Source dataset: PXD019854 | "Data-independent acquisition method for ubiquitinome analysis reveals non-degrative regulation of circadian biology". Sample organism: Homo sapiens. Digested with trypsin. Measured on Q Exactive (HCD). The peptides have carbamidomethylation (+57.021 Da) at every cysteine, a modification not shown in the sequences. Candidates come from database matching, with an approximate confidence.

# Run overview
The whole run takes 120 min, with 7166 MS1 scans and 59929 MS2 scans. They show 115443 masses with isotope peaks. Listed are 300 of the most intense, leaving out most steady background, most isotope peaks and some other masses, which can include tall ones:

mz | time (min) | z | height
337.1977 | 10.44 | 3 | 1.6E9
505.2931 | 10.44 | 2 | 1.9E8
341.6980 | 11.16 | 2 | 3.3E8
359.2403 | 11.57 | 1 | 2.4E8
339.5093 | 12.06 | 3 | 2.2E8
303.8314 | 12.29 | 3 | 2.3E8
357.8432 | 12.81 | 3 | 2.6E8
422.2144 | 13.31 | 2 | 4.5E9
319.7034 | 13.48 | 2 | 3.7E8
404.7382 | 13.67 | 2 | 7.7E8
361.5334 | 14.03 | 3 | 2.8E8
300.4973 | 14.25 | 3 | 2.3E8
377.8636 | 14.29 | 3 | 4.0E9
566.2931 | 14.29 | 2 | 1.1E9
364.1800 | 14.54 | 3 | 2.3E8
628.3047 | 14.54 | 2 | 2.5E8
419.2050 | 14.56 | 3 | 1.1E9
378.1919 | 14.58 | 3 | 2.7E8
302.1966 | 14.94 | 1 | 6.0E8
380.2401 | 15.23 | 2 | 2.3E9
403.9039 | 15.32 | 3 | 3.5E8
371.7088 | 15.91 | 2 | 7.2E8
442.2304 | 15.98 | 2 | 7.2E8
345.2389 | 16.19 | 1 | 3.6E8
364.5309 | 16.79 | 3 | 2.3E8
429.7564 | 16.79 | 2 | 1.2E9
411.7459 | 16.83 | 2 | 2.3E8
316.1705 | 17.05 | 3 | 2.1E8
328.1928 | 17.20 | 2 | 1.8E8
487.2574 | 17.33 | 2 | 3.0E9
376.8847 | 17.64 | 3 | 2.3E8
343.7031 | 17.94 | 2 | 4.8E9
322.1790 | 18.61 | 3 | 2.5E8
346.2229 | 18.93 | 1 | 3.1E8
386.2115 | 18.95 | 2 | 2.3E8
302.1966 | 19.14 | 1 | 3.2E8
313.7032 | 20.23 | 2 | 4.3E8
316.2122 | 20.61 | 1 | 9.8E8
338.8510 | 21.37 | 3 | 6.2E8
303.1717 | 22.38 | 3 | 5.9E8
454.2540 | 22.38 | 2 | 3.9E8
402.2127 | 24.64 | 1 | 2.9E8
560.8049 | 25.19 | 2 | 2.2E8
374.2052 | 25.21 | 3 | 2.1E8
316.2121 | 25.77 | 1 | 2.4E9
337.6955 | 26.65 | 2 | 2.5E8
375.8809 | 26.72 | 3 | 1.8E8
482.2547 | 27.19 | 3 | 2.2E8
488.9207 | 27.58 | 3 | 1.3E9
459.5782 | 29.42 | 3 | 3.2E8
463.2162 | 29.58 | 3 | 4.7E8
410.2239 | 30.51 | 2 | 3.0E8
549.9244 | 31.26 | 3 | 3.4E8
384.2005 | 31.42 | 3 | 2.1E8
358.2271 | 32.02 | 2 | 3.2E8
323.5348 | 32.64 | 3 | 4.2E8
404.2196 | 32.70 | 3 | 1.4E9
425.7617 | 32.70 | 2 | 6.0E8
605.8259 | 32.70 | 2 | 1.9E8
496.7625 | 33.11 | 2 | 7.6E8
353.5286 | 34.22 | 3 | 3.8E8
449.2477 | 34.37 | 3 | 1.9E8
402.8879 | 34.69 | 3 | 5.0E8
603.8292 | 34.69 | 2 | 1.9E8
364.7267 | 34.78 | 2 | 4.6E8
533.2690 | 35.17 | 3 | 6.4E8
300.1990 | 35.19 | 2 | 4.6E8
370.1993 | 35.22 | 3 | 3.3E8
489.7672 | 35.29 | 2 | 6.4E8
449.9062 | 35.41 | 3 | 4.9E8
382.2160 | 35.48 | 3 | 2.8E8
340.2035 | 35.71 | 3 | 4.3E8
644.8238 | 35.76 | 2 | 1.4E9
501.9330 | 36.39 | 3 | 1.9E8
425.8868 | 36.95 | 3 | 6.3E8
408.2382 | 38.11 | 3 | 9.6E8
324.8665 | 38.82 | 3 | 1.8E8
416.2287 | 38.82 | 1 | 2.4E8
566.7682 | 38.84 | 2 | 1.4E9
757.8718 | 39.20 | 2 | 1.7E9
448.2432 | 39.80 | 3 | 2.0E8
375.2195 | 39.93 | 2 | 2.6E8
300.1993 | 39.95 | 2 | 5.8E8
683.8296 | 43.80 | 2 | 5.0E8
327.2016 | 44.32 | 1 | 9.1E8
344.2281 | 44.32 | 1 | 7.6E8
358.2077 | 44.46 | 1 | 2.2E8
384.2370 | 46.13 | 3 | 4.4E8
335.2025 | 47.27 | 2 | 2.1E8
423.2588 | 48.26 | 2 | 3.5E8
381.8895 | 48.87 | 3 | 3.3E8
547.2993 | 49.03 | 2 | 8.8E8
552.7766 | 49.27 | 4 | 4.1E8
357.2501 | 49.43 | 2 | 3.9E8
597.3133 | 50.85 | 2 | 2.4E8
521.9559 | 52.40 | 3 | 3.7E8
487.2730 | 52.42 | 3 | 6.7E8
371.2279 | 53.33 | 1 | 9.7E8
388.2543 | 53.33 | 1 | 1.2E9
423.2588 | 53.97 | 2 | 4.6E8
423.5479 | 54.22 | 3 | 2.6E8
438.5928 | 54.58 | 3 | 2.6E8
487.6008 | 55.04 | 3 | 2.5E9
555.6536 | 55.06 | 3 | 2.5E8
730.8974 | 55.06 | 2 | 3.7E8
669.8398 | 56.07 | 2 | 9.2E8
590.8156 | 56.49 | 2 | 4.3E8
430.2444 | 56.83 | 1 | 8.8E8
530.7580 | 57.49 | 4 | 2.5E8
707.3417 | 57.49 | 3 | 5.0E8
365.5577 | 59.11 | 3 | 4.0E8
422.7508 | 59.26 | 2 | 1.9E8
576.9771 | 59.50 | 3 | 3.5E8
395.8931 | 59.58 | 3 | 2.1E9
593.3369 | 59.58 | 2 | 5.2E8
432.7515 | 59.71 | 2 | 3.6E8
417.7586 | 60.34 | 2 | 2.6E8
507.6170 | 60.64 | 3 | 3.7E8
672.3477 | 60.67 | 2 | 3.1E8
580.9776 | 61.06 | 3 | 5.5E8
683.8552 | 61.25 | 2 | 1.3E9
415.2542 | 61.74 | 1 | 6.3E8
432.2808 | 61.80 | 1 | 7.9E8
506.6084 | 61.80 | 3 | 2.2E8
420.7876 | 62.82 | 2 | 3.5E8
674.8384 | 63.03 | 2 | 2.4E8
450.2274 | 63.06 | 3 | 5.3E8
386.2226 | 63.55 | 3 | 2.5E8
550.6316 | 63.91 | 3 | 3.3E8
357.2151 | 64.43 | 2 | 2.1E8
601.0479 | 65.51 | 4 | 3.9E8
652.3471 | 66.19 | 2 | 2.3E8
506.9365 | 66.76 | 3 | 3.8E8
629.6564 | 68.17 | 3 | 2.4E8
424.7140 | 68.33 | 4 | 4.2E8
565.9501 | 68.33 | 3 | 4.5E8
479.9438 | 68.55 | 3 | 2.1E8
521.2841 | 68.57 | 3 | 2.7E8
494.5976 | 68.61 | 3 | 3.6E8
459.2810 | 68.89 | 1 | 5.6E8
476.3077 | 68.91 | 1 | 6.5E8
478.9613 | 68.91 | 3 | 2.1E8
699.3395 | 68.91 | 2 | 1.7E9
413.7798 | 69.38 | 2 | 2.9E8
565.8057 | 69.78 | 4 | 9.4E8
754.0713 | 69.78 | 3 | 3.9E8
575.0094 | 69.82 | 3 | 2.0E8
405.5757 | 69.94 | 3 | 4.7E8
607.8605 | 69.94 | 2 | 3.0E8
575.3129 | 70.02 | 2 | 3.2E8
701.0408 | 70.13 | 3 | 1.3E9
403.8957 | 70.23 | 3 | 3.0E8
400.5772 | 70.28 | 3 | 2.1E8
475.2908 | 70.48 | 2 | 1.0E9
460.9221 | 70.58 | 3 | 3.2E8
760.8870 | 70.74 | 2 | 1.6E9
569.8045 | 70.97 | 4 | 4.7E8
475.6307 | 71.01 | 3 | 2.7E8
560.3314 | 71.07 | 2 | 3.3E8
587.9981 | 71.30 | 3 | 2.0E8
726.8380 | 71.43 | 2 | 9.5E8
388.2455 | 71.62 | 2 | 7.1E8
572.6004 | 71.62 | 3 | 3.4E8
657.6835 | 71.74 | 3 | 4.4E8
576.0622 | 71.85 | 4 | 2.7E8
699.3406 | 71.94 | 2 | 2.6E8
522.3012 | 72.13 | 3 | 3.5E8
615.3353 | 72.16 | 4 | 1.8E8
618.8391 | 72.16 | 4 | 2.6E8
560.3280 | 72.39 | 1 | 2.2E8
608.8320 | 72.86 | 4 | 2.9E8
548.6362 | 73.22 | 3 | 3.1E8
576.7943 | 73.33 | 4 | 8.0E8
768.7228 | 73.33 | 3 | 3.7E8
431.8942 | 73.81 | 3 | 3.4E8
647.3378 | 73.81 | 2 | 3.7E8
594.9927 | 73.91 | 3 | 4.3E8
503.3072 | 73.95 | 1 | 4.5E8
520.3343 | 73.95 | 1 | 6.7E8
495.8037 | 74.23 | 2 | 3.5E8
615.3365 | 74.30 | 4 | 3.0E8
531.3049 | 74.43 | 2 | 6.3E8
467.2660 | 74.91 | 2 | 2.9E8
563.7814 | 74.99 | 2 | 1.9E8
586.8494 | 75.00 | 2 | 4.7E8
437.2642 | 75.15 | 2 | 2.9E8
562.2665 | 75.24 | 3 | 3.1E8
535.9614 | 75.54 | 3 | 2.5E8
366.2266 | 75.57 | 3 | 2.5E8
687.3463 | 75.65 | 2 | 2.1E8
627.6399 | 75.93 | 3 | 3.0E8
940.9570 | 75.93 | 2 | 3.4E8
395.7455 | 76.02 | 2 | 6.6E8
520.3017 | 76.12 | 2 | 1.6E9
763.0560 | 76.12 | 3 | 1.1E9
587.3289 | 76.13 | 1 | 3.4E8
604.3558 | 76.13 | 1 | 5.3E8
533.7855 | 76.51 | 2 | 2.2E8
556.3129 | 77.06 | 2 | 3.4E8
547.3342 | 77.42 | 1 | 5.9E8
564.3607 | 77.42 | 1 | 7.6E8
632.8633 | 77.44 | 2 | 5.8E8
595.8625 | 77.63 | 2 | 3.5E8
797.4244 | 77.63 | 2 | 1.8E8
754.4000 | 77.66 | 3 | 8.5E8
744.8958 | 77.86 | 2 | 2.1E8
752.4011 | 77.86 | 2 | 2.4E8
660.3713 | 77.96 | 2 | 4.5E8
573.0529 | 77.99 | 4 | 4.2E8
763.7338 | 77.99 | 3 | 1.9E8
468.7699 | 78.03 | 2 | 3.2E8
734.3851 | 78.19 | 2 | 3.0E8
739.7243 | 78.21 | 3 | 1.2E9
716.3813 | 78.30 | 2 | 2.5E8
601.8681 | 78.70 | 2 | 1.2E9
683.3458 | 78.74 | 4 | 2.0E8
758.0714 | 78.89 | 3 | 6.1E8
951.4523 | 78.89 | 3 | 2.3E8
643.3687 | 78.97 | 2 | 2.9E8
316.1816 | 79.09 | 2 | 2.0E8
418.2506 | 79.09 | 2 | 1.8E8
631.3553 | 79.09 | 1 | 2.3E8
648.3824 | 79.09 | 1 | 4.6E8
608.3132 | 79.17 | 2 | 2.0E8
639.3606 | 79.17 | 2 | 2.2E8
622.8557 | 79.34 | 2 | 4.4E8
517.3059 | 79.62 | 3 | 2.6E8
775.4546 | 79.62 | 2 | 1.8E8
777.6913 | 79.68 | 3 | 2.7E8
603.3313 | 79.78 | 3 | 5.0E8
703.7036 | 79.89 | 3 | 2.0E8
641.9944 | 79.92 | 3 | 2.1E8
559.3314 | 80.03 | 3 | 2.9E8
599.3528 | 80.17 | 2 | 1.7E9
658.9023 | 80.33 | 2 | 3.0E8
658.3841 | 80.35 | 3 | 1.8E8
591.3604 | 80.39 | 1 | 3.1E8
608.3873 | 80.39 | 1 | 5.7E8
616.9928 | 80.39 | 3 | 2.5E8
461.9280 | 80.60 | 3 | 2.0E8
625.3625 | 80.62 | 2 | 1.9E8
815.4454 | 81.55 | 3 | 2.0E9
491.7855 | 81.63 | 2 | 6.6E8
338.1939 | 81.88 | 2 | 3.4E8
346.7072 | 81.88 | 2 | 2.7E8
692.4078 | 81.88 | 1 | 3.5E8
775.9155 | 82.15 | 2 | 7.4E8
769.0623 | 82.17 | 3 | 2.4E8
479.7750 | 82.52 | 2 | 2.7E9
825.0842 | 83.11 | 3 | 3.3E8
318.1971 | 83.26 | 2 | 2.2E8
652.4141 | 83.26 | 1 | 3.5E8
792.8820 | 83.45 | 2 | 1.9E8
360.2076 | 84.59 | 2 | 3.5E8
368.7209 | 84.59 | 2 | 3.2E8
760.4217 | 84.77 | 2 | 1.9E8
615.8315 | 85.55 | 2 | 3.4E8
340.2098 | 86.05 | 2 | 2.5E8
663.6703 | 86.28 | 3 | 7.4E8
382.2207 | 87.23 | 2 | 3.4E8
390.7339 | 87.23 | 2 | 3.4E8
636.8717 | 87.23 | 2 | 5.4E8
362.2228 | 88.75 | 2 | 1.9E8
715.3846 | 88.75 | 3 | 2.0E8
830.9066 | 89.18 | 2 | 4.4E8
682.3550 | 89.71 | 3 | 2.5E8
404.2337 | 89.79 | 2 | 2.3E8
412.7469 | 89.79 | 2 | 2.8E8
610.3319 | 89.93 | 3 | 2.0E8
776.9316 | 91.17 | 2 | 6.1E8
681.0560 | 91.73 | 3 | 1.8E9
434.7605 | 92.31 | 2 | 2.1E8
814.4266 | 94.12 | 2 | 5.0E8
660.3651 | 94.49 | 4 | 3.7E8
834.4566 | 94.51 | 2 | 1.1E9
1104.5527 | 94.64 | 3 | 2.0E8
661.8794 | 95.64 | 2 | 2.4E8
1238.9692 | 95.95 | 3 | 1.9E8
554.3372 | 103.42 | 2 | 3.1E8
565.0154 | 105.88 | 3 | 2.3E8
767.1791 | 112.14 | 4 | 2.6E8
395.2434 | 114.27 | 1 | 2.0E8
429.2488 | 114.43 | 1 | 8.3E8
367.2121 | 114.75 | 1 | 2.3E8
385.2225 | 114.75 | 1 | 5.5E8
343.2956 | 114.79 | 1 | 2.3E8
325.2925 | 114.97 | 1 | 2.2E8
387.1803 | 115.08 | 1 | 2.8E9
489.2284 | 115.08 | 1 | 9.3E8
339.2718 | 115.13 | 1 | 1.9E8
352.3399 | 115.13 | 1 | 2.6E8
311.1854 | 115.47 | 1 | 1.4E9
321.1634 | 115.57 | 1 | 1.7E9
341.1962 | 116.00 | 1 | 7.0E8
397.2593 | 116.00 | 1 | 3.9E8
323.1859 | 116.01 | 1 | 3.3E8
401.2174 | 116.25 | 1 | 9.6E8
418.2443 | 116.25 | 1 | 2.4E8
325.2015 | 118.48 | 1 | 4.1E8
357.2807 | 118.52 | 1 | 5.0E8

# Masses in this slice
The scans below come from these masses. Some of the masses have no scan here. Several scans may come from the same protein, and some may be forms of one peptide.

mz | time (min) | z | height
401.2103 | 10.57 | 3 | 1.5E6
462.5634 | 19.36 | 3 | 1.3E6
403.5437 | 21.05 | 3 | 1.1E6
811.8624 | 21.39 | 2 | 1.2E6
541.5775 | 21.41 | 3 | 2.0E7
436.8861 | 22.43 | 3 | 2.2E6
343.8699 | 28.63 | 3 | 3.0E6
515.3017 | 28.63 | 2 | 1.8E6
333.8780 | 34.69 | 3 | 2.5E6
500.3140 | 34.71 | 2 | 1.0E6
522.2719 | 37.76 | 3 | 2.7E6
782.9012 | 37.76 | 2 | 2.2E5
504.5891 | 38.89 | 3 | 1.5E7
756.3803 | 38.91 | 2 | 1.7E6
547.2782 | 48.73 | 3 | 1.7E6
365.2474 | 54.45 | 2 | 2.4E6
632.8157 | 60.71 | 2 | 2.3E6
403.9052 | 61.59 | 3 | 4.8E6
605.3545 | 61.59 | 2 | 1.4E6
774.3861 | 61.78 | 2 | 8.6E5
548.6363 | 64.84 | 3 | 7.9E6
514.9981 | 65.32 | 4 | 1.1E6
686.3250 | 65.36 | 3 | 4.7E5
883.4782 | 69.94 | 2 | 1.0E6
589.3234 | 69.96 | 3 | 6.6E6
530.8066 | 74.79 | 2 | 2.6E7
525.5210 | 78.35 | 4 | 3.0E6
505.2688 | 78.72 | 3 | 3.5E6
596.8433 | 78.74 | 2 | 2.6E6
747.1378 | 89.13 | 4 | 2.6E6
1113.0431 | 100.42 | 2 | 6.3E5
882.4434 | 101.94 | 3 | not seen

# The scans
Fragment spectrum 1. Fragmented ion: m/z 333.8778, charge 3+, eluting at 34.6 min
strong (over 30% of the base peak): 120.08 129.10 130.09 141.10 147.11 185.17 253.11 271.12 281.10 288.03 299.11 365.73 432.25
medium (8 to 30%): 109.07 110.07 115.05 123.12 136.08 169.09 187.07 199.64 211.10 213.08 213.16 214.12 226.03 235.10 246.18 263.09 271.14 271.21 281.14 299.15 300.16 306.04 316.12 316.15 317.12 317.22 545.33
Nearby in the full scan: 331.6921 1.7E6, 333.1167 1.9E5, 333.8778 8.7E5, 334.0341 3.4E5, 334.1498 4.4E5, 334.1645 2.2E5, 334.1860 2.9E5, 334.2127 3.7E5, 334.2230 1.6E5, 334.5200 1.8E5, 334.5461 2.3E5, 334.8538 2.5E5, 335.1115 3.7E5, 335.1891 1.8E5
Assigned peaks: y1-H2O (129.10), y1-NH3 (130.09), y1 (147.11), a2 (185.17), b2 (213.16), y2 (246.18), IDA internal (300.16), y3 (317.22), y4 (432.25), y5 (545.33)
Proposed sequence: LVK(gg)IDAVK - 0.95
Source protein: Ran-binding protein 17 (RANBP17, Q9H2T7)

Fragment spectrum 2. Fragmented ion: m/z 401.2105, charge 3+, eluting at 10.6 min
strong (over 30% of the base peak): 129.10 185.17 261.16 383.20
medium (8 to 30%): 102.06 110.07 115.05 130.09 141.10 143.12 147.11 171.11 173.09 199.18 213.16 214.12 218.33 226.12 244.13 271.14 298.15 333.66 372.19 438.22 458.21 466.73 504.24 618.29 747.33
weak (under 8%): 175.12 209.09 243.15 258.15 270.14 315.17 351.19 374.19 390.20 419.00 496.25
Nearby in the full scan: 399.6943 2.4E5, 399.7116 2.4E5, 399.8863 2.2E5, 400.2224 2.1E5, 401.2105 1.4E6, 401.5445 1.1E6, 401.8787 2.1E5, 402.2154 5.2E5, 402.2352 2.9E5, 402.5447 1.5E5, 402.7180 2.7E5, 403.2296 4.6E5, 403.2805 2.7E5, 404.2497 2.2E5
Assigned peaks: imm E (102.06), y1-H2O (129.10), y1-NH3 (130.09), y1 (147.11), a2 (185.17), b2 (213.16), y2-H2O (243.15), y2-NH3 (244.13), y2 (261.16), y3-H2O (372.19), y3 (390.20), y4 (504.24), y5 (618.29), y6 (747.33)
Proposed sequence: VIK(gg)ENNENK - 0.99
Source protein: Breast cancer type 2 susceptibility protein (BRCA2, P51587)

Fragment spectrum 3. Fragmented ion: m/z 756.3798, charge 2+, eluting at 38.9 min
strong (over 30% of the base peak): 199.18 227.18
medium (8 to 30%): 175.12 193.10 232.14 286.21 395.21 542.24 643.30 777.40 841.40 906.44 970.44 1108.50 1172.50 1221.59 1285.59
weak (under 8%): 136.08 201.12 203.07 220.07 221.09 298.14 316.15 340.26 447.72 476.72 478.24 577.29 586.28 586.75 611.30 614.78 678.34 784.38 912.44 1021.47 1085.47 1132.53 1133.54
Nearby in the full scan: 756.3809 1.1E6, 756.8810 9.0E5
Assigned peaks: imm Y (136.08), y1 (175.12), YG-CO internal (193.10), a2 (199.18), LS internal (201.12), SD internal (203.07), YG internal (221.09), b2 (227.18), y2 (232.14), LSD-H2O internal (298.14), LSD internal (316.15), b3 (340.26), y3 (395.21), y7-H2O(2+) (476.72), y4-CH4SO (478.24), y4 (542.24), y9(2+) (586.75), y10-CH4SO(2+) (611.30), y10(2+) (643.30), y6-CH4SO (777.40), y5 (784.38), y6 (841.40), y7-CH4SO (906.44), y7 (970.44), y8-CH4SO (1021.47), y8 (1085.47), y9-CH4SO (1108.50), y9 (1172.50), y10-CH4SO (1221.59), y10 (1285.59)
Proposed sequence: IILSDEGK(gg)M(ox)YGR - 0.99
Source protein: Transcriptional enhancer factor TEF-5 (TEAD3, Q99594) (or a close relative)

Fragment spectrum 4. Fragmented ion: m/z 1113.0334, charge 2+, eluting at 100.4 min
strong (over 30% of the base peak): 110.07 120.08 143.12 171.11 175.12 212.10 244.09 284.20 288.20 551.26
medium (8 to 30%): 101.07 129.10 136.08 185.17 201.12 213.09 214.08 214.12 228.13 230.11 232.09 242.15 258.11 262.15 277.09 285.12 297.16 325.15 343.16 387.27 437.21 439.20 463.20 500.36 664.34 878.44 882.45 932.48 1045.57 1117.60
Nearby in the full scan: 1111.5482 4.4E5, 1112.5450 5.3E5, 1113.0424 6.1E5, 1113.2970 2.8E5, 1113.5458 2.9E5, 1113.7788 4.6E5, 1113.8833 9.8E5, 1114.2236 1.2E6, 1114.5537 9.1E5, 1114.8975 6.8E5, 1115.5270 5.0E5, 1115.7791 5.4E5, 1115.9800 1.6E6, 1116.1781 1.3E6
Assigned peaks: imm F (120.08), y1 (175.12), b2 (244.09), y2 (288.20), b3-H2O (325.15), b3 (343.16), y3 (387.27), b4-H2O (439.20), y4 (500.36), y9 (1117.60)
Proposed sequence: ENVNVEEM(ox)FNCITELVLR - 0.90
Source protein: Ras-related protein Rab-35 (RAB35, Q15286)

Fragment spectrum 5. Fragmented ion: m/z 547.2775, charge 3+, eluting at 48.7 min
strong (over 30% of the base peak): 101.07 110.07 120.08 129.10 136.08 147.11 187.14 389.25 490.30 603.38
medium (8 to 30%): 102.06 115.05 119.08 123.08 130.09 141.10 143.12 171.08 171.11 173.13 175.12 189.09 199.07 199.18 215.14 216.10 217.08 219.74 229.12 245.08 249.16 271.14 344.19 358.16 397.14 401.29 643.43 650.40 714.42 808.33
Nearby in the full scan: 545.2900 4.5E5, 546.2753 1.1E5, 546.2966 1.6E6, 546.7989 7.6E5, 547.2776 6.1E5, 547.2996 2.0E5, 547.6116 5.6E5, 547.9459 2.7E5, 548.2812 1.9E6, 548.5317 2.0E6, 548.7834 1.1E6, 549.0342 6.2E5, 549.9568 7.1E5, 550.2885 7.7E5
Assigned peaks: no ion series assigned
Proposed sequence: unidentified

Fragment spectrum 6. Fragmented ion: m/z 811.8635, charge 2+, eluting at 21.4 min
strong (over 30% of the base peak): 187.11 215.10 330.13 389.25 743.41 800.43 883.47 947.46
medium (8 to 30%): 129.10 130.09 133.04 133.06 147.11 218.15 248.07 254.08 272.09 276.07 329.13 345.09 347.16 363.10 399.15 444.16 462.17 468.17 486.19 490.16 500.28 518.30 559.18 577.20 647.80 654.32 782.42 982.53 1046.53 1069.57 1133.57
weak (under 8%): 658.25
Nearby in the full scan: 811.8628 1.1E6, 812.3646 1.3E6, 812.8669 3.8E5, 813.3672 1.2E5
Assigned peaks: y1-H2O (129.10), y1-NH3 (130.09), imm C(cam) (133.04), y1 (147.11), a2 (187.11), b2 (215.10), CS internal (248.07), N(deam)C internal (276.07), b3 (330.13), N(deam)CS-H2O internal (345.09), N(deam)CS internal (363.10), y2 (389.25), a4 (462.17), b4 (490.16), y3-H2O (500.28), y3 (518.30), b5-H2O (559.18), b5 (577.20), b6-H2O (658.25), y5 (743.41), y6-H2O (782.42), y6 (800.43), y7-CH4SO (883.47), y7 (947.46), y8-CH4SO (982.53), y8 (1046.53), y9-CH4SO (1069.57), y9 (1133.57)
Proposed sequence: DVN(deam)CSVM(ox)GPQEK(gg)K - 0.90
Source protein: Dipeptidyl peptidase 1 (CTSC, P53634)

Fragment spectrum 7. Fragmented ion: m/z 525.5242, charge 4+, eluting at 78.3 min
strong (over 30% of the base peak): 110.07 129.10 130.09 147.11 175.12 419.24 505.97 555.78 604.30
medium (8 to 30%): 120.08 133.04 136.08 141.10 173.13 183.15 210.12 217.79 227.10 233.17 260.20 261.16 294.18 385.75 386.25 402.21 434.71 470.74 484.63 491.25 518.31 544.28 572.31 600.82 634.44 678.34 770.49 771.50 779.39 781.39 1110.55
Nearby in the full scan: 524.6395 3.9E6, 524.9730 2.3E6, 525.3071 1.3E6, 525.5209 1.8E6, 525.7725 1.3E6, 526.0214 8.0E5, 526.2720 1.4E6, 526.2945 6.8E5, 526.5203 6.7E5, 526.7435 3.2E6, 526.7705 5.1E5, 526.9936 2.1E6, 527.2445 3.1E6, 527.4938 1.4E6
Assigned peaks: imm H (110.07), imm F (120.08), imm C(cam) (133.04), y1 (175.12), y3(2+) (210.12), EP internal (227.10), a2 (233.17), b2 (261.16), y3-NH3 (402.21), y3 (419.24), b7(2+) (434.71), b8(2+) (491.25), y4 (518.31), b9(2+) (555.78), b10(2+) (604.30), y5 (678.34), y6 (779.39), b6 (781.39), b9 (1110.55)
Proposed sequence: LFM(ox)HHVSLEPITCVPFR - 0.90
Source protein: Breast cancer type 2 susceptibility protein (BRCA2, P51587)

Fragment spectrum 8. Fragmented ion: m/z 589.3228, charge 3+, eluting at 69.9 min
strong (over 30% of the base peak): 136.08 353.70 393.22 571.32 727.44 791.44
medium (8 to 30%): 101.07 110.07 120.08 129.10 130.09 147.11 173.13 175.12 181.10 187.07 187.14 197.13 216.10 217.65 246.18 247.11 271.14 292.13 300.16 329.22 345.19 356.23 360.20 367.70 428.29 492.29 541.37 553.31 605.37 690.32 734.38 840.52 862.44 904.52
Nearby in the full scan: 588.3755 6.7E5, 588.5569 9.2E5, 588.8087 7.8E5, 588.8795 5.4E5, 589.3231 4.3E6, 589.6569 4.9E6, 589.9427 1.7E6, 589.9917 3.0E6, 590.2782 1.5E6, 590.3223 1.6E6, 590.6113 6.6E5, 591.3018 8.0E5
Assigned peaks: imm Q (101.07), y1-H2O (129.10), y1-NH3 (130.09), imm Y (136.08), y1 (147.11), GE internal (187.07), TN internal (216.10), y2 (246.18), VM(ox) internal (247.11), YQ internal (292.13), LGE internal (300.16), y3-CH4SO (329.22), b2 (356.23), LVM(ox) internal (360.20), b5(2+) (367.70), y3 (393.22), y4-CH4SO (428.29), y4 (492.29), y5-CH4SO (541.37), b4-H2O (553.31), b4 (571.32), y5 (605.37), y7-CH4SO (727.44), b5 (734.38), y7 (791.44), y8-CH4SO (840.52), b6 (862.44), y8 (904.52)
Proposed sequence: LK(gg)TNYQLGELVM(ox)VK - 0.99
Source protein: Ran-binding protein 17 (RANBP17, Q9H2T7)

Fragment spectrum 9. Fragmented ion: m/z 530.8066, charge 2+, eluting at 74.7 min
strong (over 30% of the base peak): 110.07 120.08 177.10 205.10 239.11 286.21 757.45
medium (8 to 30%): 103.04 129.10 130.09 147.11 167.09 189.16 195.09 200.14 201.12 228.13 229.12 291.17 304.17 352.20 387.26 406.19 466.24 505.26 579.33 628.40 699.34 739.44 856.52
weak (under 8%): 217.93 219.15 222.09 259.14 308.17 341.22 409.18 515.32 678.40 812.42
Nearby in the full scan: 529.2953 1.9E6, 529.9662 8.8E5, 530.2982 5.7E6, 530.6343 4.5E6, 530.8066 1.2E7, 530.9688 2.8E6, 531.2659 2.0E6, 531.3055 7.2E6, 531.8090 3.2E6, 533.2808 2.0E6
Assigned peaks: no ion series assigned
Proposed sequence: unassigned

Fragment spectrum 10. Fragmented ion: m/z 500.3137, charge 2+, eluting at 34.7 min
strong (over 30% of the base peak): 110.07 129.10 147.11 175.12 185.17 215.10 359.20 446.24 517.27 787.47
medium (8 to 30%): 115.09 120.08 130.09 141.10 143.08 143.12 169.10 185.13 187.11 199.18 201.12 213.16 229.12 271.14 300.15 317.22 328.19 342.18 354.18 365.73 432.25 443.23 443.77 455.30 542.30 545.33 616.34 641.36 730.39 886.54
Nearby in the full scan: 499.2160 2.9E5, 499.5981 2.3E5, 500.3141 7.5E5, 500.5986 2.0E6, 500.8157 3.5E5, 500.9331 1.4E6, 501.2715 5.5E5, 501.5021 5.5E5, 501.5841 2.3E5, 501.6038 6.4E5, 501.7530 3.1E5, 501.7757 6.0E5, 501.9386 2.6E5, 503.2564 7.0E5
The same neutral mass as scan 1, in a different charge state and at about the same time. Shared peaks include scan 1's b2, y1, y3, y4 and y5.
Assigned peaks: y1-H2O (129.10), y1-NH3 (130.09), y1 (147.11), a2 (185.17), b2 (213.16), IDA internal (300.15), y3 (317.22), y4 (432.25), y7(2+) (443.77), b3 (455.30), K(gg)IDA internal (542.30), y5 (545.33), y6 (787.47), y7 (886.54)
Proposed sequence: LVK(gg)IDAVK - 0.98
Source protein: Ran-binding protein 17 (RANBP17, Q9H2T7)

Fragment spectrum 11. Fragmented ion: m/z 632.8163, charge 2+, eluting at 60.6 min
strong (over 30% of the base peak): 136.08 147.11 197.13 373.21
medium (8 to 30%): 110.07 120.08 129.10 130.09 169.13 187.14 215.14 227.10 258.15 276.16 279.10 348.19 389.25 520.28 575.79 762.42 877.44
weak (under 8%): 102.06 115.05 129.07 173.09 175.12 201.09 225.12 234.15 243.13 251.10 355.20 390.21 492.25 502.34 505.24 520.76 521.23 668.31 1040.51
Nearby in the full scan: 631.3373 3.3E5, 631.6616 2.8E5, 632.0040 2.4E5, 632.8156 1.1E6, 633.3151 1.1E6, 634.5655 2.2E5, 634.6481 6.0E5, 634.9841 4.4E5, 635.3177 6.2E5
Assigned peaks: imm E (102.06), imm F (120.08), y1-H2O (129.10), y1-NH3 (130.09), imm Y (136.08), y1 (147.11), a2 (197.13), b2 (225.12), PE internal (227.10), YD-CO internal (251.10), y2-H2O (258.15), y2 (276.16), YD internal (279.10), y3-H2O (355.20), y3 (373.21), K(gg)F internal (390.21), DK(gg)F internal (505.24), y4 (520.28), y7(2+) (520.76), YDK(gg) internal (521.23), YDK(gg)F internal (668.31), y5 (762.42), y6 (877.44), y7 (1040.51)
Proposed sequence: (pyro)-QIYDK(gg)FPEK - 0.99
Source protein: Transcriptional enhancer factor TEF-5 (TEAD3, Q99594) (or a close relative)

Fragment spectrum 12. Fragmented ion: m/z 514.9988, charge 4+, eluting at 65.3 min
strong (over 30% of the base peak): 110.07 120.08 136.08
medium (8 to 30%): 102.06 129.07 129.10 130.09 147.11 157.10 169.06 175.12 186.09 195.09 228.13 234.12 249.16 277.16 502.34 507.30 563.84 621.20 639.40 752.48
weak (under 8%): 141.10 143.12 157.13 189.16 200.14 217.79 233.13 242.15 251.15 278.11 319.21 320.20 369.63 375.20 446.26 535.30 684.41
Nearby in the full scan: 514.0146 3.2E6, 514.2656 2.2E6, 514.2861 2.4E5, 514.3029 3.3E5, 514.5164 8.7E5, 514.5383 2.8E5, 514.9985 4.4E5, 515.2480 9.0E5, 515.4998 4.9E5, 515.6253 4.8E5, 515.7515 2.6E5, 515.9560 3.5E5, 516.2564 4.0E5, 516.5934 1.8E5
Assigned peaks: imm E (102.06), imm H (110.07), imm F (120.08), y1-H2O (129.10), y1-NH3 (130.09), imm Y (136.08), y1 (147.11), a2 (157.10), IN-CO internal (200.14), IN internal (228.13), IH internal (251.15), y4(2+) (320.20), INF internal (375.20), y3 (502.34), y7(2+) (507.30), y8(2+) (563.84), b5 (621.20), y4 (639.40), y5 (752.48)
Proposed sequence: SPM(ox)CEYM(ox)INFIHK(gg)LK - 0.99
Source protein: Transcriptional enhancer factor TEF-5 (TEAD3, Q99594) (or a close relative)

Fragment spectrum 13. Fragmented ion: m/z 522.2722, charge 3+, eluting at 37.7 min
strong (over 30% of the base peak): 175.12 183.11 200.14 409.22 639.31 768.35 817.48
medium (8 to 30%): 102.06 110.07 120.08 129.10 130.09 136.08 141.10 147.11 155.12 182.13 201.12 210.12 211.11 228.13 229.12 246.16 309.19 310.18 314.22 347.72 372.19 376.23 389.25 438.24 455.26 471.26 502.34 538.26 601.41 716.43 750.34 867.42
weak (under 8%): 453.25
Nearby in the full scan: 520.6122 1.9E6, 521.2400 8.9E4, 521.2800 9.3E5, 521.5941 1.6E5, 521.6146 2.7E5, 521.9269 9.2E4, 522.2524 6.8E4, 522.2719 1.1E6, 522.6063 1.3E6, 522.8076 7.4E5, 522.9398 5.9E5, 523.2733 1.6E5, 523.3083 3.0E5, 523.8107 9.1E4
Assigned peaks: imm E (102.06), imm Y (136.08), y1 (175.12), a2 (200.14), VE-CO internal (201.12), b2-H2O (210.12), b2-NH3 (211.11), b2 (228.13), VE internal (229.12), y2 (246.16), b3-H2O (309.19), b3-NH3 (310.18), EK(gg) internal (372.19), y3 (409.22), b4-H2O (438.24), VEK(gg)-H2O internal (453.25), VEK(gg) internal (471.26), y4 (538.26), y5 (639.31), y6-H2O (750.34), y6 (768.35), y7 (867.42)
Proposed sequence: QVVEK(gg)VETEYAR - 0.99
Source protein: Transcriptional enhancer factor TEF-5 (TEAD3, Q99594) (or a close relative)

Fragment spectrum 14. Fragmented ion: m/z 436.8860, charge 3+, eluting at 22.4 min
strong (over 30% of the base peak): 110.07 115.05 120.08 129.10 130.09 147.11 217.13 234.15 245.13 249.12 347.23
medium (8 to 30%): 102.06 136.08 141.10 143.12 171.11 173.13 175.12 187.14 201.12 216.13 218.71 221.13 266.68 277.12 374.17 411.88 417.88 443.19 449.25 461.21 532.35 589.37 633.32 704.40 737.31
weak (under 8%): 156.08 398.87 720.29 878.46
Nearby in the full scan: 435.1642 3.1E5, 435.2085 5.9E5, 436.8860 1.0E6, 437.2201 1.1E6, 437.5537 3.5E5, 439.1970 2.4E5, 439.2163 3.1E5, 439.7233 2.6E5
Assigned peaks: imm E (102.06), imm F (120.08), y1-H2O (129.10), y1-NH3 (130.09), y1 (147.11), IS-CO internal (173.13), IS internal (201.12), y2-H2O (216.13), a2 (217.13), y2 (234.15), b2 (245.13), FE-CO internal (249.12), FE internal (277.12), y3 (347.23), b3 (374.17), b4-H2O (443.19), b4 (461.21), y4 (589.37), y5 (704.40), b7 (720.29)
Proposed sequence: PFESGSDK(gg)ISK - 0.99
Source protein: Breast cancer type 2 susceptibility protein (BRCA2, P51587)

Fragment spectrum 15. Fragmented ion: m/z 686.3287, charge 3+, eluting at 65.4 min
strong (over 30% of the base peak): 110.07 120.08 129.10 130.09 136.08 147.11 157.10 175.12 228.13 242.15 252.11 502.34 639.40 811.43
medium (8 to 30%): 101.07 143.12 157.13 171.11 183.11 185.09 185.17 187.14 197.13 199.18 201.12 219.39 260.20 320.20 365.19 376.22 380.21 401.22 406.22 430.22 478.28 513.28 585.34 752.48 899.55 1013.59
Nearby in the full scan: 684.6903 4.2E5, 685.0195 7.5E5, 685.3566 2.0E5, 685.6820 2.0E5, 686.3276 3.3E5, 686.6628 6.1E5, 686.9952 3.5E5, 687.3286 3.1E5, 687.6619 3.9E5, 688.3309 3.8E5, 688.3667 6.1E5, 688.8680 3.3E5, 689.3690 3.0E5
The same neutral mass as scan 12, in a different charge state and at about the same time. The peaks in common include scan 12's y1, y3, y4, y4(2+) and y5.
Assigned peaks: imm H (110.07), imm F (120.08), y1-H2O (129.10), y1-NH3 (130.09), imm Y (136.08), y1 (147.11), a2 (157.10), b2 (185.09), IN internal (228.13), y2 (260.20), y4(2+) (320.20), HK(gg) internal (380.21), y3 (502.34), y4 (639.40), y5 (752.48), y6 (899.55), y7 (1013.59)
Proposed sequence: SPM(ox)CEYM(ox)INFIHK(gg)LK - 0.99
Source protein: Transcriptional enhancer factor TEF-5 (TEAD3, Q99594) (or a close relative)

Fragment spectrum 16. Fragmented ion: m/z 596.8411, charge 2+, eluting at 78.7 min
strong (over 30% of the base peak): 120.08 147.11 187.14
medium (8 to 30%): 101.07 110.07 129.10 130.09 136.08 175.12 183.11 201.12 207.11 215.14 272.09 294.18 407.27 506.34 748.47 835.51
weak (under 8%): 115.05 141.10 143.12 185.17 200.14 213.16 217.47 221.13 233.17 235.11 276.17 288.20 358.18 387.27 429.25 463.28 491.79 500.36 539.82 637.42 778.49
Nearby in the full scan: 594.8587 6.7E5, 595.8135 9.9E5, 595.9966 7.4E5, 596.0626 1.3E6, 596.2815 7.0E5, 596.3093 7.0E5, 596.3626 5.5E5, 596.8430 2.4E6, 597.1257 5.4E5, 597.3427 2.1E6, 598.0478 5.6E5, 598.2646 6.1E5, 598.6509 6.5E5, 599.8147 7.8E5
Assigned peaks: imm Q (101.07), imm F (120.08), y1-H2O (129.10), y1-NH3 (130.09), y1 (147.11), a2 (183.11), VL-CO internal (185.17), FS-CO internal (207.11), VL internal (213.16), FS internal (235.11), y2-H2O (276.17), y2 (294.18), b3 (358.18), y3 (407.27), SK(gg)V internal (429.25), y7(2+) (491.79), y4 (506.34), y5 (748.47), y6 (835.51)
Proposed sequence: (pyro)-QVFSK(gg)VLFK - 0.99
Source protein: Breast cancer type 2 susceptibility protein (BRCA2, P51587)

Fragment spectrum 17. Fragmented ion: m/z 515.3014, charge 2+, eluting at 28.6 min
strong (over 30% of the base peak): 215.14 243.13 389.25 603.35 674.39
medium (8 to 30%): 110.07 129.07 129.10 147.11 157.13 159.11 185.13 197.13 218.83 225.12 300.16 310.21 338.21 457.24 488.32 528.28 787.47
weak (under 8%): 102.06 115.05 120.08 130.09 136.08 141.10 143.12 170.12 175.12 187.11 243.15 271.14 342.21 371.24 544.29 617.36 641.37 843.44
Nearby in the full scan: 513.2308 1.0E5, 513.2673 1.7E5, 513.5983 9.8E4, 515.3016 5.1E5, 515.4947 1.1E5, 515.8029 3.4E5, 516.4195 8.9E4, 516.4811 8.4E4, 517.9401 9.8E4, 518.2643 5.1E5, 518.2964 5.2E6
Assigned peaks: a1 (102.06), y1-H2O (129.10), y1-NH3 (130.09), y1 (147.11), IA-CO internal (157.13), IA internal (185.13), a2 (215.14), b2-H2O (225.12), b2 (243.13), IAD internal (300.16), b3-H2O (338.21), VK(gg) internal (342.21), y2-H2O (371.24), y2 (389.25), DVK(gg) internal (457.24), y3 (488.32), ADVK(gg) internal (528.28), y4 (603.35), y5 (674.39), y6 (787.47)
Proposed sequence: EIIADVK(gg)K - 0.99
Source protein: Ran-binding protein 17 (RANBP17, Q9H2T7)

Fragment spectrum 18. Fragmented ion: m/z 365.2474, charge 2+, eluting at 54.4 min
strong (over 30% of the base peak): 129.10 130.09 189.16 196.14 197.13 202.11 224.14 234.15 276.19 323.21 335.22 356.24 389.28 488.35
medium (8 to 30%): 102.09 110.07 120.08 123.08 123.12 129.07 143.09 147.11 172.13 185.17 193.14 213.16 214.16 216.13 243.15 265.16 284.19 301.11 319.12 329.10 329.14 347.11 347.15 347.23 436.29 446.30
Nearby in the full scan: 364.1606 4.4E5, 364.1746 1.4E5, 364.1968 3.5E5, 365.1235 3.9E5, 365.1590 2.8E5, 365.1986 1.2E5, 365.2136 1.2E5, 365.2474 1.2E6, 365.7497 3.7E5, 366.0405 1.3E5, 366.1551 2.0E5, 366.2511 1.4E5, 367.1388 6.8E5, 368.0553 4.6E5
Assigned peaks: no ion series assigned
Proposed sequence: no peptide assigned

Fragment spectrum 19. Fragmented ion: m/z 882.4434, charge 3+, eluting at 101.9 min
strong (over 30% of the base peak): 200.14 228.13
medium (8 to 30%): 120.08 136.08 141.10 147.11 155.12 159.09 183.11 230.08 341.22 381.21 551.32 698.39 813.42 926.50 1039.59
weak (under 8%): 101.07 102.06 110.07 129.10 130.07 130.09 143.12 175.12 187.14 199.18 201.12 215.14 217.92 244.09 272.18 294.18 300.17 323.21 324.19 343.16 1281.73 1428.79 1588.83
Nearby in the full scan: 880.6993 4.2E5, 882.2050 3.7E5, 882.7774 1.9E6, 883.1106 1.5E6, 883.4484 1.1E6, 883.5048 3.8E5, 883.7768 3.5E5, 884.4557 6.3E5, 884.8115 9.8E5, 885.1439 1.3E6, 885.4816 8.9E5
Assigned peaks: imm E (102.06), imm F (120.08), y1-H2O (129.10), y1-NH3 (130.09), y1 (147.11), imm W (159.09), LS-H2O internal (183.11), a2 (200.14), LS internal (201.12), b2 (228.13), EN internal (244.09), LW-CO internal (272.18), y2 (294.18), LW internal (300.17), b3-H2O (323.21), b3-NH3 (324.19), b3 (341.22), y3 (381.21), y5 (551.32), y6 (698.39), y7 (813.42), y8 (926.50), y9 (1039.59), y10 (1281.73), y11 (1428.79), y12 (1588.83)
Proposed sequence: NILWSAENECFK(gg)LIDFGLSFK - 0.99
Source protein: Serine/threonine-protein kinase Kist (UHMK1, Q8TAS1)

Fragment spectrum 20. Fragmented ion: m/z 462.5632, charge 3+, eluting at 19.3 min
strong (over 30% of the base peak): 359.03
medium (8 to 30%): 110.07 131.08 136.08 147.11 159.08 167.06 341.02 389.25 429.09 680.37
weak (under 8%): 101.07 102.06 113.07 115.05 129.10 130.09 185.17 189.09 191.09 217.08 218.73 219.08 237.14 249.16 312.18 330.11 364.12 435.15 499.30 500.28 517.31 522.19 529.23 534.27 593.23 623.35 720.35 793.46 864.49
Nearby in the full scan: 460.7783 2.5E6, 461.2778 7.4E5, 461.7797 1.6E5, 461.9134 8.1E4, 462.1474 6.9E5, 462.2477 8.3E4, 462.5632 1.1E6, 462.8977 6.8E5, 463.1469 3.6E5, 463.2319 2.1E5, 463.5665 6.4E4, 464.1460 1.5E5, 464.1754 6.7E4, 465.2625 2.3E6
Assigned peaks: imm Q (101.07), imm E (102.06), y1-H2O (129.10), y1-NH3 (130.09), a2 (131.08), imm Y (136.08), y1 (147.11), b2 (159.08), SEM(ox) internal (364.12), y2 (389.25), SEM(ox)A internal (435.15), y3-H2O (499.30), y3-NH3 (500.28), y3 (517.31), b5 (522.19), b6-CH4SO (529.23), YQK(gg) internal (534.27), b6 (593.23), y4 (680.37), y5 (793.46), y6 (864.49)
Proposed sequence: ASSEM(ox)ALYQK(gg)K - 0.99
Source protein: Mitochondrial inner membrane protein OXA1L (OXA1L, Q15070)

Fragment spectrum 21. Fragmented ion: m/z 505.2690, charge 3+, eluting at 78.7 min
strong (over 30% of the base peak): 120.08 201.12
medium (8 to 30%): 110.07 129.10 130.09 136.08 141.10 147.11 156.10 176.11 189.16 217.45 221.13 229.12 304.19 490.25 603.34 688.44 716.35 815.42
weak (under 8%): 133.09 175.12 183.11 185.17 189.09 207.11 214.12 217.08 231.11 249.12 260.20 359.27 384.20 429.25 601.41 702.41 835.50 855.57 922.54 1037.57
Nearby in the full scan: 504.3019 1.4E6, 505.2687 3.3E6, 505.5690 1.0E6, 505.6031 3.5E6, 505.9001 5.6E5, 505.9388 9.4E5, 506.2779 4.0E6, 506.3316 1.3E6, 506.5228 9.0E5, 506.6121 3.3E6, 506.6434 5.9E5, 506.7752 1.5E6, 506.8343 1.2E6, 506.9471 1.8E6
Assigned peaks: imm F (120.08), y1-H2O (129.10), y1-NH3 (130.09), y1 (147.11), TD-CO internal (189.09), a2 (201.12), TD internal (217.08), FT-CO internal (221.13), b2 (229.12), FT-H2O internal (231.11), FT internal (249.12), y2 (260.20), y3 (359.27), SK(gg)V internal (429.25), y4 (601.41), y5 (688.44), y6 (835.50), y7 (922.54), y8 (1037.57)
Proposed sequence: DIFTDSFSK(gg)VIK - 0.99
Source protein: Breast cancer type 2 susceptibility protein (BRCA2, P51587)

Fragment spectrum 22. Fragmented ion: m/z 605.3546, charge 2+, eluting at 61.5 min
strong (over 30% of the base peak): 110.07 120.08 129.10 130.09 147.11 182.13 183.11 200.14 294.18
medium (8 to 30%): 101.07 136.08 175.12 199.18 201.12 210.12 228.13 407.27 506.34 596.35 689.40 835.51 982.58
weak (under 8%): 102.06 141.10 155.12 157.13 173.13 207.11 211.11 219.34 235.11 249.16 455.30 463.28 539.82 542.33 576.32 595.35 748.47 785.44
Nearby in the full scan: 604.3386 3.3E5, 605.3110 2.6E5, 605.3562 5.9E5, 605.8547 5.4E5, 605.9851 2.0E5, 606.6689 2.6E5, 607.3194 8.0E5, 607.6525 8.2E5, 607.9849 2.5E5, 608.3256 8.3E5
Relative to scan 16, this peptide measures about 17.03 Da heavier. The peaks in common include that scan's y1, y2, y3, y4, y5 and y6.
Assigned peaks: a1 (101.07), imm F (120.08), y1-H2O (129.10), y1-NH3 (130.09), y1 (147.11), a2 (200.14), FS-CO internal (207.11), b2-H2O (210.12), b2-NH3 (211.11), b2 (228.13), FS internal (235.11), y2 (294.18), y3 (407.27), K(gg)VL internal (455.30), y4 (506.34), SK(gg)VL internal (542.33), VFSK(gg) internal (576.32), prec-H2O(2+) (596.35), y5 (748.47), b6-H2O (785.44), y6 (835.51), y7 (982.58)
Proposed sequence: QVFSK(gg)VLFK - 0.99
Source protein: Breast cancer type 2 susceptibility protein (BRCA2, P51587)

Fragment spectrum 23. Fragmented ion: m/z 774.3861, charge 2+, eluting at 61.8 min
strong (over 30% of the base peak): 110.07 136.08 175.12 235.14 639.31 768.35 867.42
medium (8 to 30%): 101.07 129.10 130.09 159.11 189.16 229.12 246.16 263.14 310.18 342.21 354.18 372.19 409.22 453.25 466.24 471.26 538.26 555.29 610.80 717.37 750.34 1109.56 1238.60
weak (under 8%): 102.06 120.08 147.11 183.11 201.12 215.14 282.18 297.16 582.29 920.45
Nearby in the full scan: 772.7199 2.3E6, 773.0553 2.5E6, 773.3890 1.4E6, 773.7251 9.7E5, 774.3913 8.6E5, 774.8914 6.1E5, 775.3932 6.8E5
Compared with scan 13, this peptide measures about 17.04 Da lighter. Recurring here: scan 13's y1, y2, y3, y4, y5, y6 and y7.
Assigned peaks: imm Q (101.07), imm E (102.06), imm Y (136.08), y1 (175.12), a2 (183.11), VE-CO internal (201.12), VE internal (229.12), y2 (246.16), a3 (282.18), b3 (310.18), K(gg)V internal (342.21), EK(gg)-H2O internal (354.18), EK(gg) internal (372.19), y3 (409.22), VEK(gg)-H2O internal (453.25), VEK(gg) internal (471.26), y4 (538.26), y8(2+) (555.29), y9-H2O(2+) (610.80), y5 (639.31), y6-H2O (750.34), y6 (768.35), y7 (867.42), y8 (1109.56), y9 (1238.60)
Proposed sequence: (pyro)-QVVEK(gg)VETEYAR - 0.90
Source protein: Transcriptional enhancer factor TEF-5 (TEAD3, Q99594) (or a close relative)

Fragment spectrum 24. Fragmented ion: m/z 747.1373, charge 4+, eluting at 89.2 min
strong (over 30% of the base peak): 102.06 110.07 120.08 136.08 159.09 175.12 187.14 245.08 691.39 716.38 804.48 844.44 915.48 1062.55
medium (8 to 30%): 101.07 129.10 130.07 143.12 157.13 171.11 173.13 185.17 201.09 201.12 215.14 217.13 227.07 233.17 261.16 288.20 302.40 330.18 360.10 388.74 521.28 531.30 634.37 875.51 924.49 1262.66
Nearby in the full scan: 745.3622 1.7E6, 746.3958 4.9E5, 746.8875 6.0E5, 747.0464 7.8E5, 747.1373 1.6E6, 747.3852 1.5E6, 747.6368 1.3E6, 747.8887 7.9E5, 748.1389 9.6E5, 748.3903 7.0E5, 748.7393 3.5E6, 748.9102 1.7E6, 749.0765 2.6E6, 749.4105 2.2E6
Assigned peaks: imm Q (101.07), imm E (102.06), imm H (110.07), imm F (120.08), LG-CO internal (143.12), a2 (157.13), LG internal (171.11), TV-CO internal (173.13), y1 (175.12), AE internal (201.09), TV internal (201.12), ED-H2O internal (227.07), LF-CO internal (233.17), ED internal (245.08), LF internal (261.16), y4(2+) (330.18), DED internal (360.10), b5 (521.28), y3 (531.30), b6 (634.37), b7 (691.39), y5 (716.38), b8 (804.48), y6 (844.44), b9 (875.51), y7 (915.48), y8 (1062.55), y10 (1262.66)
Proposed sequence: ALAHQLGLAEDEDVLFTVFAQGQK(gg)NR via the M+1 peak - 0.99
Source protein: Plexin-A1 (PLXNA1, Q9UIW2)

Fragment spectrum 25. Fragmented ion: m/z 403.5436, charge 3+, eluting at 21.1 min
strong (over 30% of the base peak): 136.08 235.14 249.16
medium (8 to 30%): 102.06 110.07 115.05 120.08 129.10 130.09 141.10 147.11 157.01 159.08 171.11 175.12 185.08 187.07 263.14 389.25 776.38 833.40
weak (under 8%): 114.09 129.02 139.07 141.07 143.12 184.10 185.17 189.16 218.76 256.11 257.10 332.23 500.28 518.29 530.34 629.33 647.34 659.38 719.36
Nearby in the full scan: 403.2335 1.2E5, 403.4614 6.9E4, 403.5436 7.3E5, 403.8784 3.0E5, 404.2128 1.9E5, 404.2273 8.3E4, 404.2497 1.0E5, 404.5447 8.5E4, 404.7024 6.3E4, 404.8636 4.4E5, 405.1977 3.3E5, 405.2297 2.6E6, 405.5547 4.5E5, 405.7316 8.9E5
Assigned peaks: imm E (102.06), y1-H2O (129.10), y1-NH3 (130.09), imm Y (136.08), IG-CO internal (143.12), y1 (147.11), GE-CO internal (159.08), IG internal (171.11), GE internal (187.07), a2 (235.14), b2 (263.14), y2 (389.25), y3-H2O (500.28), y3 (518.29), y4-H2O (629.33), y4 (647.34), y5 (776.38), y6 (833.40)
Proposed sequence: VYIGEEEK(gg)K - 0.99
Source protein: Phosphatidylinositol 5-phosphate 4-kinase type-2 gamma (PIP4K2C, Q8TBX8)

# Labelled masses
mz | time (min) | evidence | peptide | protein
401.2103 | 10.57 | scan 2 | VIK(gg)ENNENK | BRCA2
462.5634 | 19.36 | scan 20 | ASSEM(ox)ALYQK(gg)K | OXA1L
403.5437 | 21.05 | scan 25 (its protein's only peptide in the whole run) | VYIGEEEK(gg)K | PIP4K2C (rests on one peptide)
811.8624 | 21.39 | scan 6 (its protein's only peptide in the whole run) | DVN(deam)CSVM(ox)GPQEK(gg)K | CTSC (rests on one peptide)
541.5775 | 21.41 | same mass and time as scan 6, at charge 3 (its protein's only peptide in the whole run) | DVN(deam)CSVM(ox)GPQEK(gg)K | CTSC (rests on one peptide)
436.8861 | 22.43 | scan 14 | PFESGSDK(gg)ISK | BRCA2
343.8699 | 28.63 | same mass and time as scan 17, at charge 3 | EIIADVK(gg)K | RANBP17
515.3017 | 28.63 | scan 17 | EIIADVK(gg)K | RANBP17
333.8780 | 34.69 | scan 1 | LVK(gg)IDAVK | RANBP17
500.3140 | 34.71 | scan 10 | LVK(gg)IDAVK | RANBP17
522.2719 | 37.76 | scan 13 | QVVEK(gg)VETEYAR | TEAD3 (or a close relative)
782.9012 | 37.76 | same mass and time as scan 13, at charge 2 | QVVEK(gg)VETEYAR | TEAD3 (or a close relative)
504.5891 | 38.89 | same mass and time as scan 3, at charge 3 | IILSDEGK(gg)M(ox)YGR | TEAD3 (or a close relative)
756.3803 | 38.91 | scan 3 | IILSDEGK(gg)M(ox)YGR | TEAD3 (or a close relative)
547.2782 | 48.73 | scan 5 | unknown | -
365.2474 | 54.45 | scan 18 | unknown | -
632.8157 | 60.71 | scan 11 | (pyro)-QIYDK(gg)FPEK | TEAD3 (or a close relative)
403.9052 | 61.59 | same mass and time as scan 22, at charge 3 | QVFSK(gg)VLFK | BRCA2
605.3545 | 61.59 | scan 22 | QVFSK(gg)VLFK | BRCA2
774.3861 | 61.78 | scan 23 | (pyro)-QVVEK(gg)VETEYAR | TEAD3 (or a close relative)
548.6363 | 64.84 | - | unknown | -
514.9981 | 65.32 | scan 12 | SPM(ox)CEYM(ox)INFIHK(gg)LK | TEAD3 (or a close relative)
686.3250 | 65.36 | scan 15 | SPM(ox)CEYM(ox)INFIHK(gg)LK | TEAD3 (or a close relative)
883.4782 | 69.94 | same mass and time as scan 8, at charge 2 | LK(gg)TNYQLGELVM(ox)VK | RANBP17
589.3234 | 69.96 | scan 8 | LK(gg)TNYQLGELVM(ox)VK | RANBP17
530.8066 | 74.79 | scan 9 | unknown | -
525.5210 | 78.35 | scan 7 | LFM(ox)HHVSLEPITCVPFR | BRCA2
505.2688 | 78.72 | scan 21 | DIFTDSFSK(gg)VIK | BRCA2
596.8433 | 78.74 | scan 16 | (pyro)-QVFSK(gg)VLFK | BRCA2
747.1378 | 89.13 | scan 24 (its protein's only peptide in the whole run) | ALAHQLGLAEDEDVLFTVFAQGQK(gg)NR via the M+1 peak | PLXNA1 (rests on one peptide)
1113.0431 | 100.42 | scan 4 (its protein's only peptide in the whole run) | ENVNVEEM(ox)FNCITELVLR | RAB35 (rests on one peptide)
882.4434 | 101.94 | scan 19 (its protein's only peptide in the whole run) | NILWSAENECFK(gg)LIDFGLSFK | UHMK1 (rests on one peptide)

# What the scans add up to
- Scans 1, 8, 10 and 17: 3 peptides of Ran-binding protein 17 (RANBP17, Q9H2T7). These scans cover residues 131-138, 336-349 and 629-636 of its 1088 residues.
- Scans 2, 7, 14, 16, 21 and 22: 5 peptides of Breast cancer type 2 susceptibility protein (BRCA2, P51587). These scans cover residues 375-385, 1864-1881, 2009-2017 and 2320-2336 of its 3418 residues.
- Scans 3, 11, 12, 13, 15 and 23: 4 peptides of Transcriptional enhancer factor TEF-5 (TEAD3, Q99594). These scans cover residues 58-69, 270-278, 341-352 and 365-379 of its 435 residues. Each could also come from a close relative.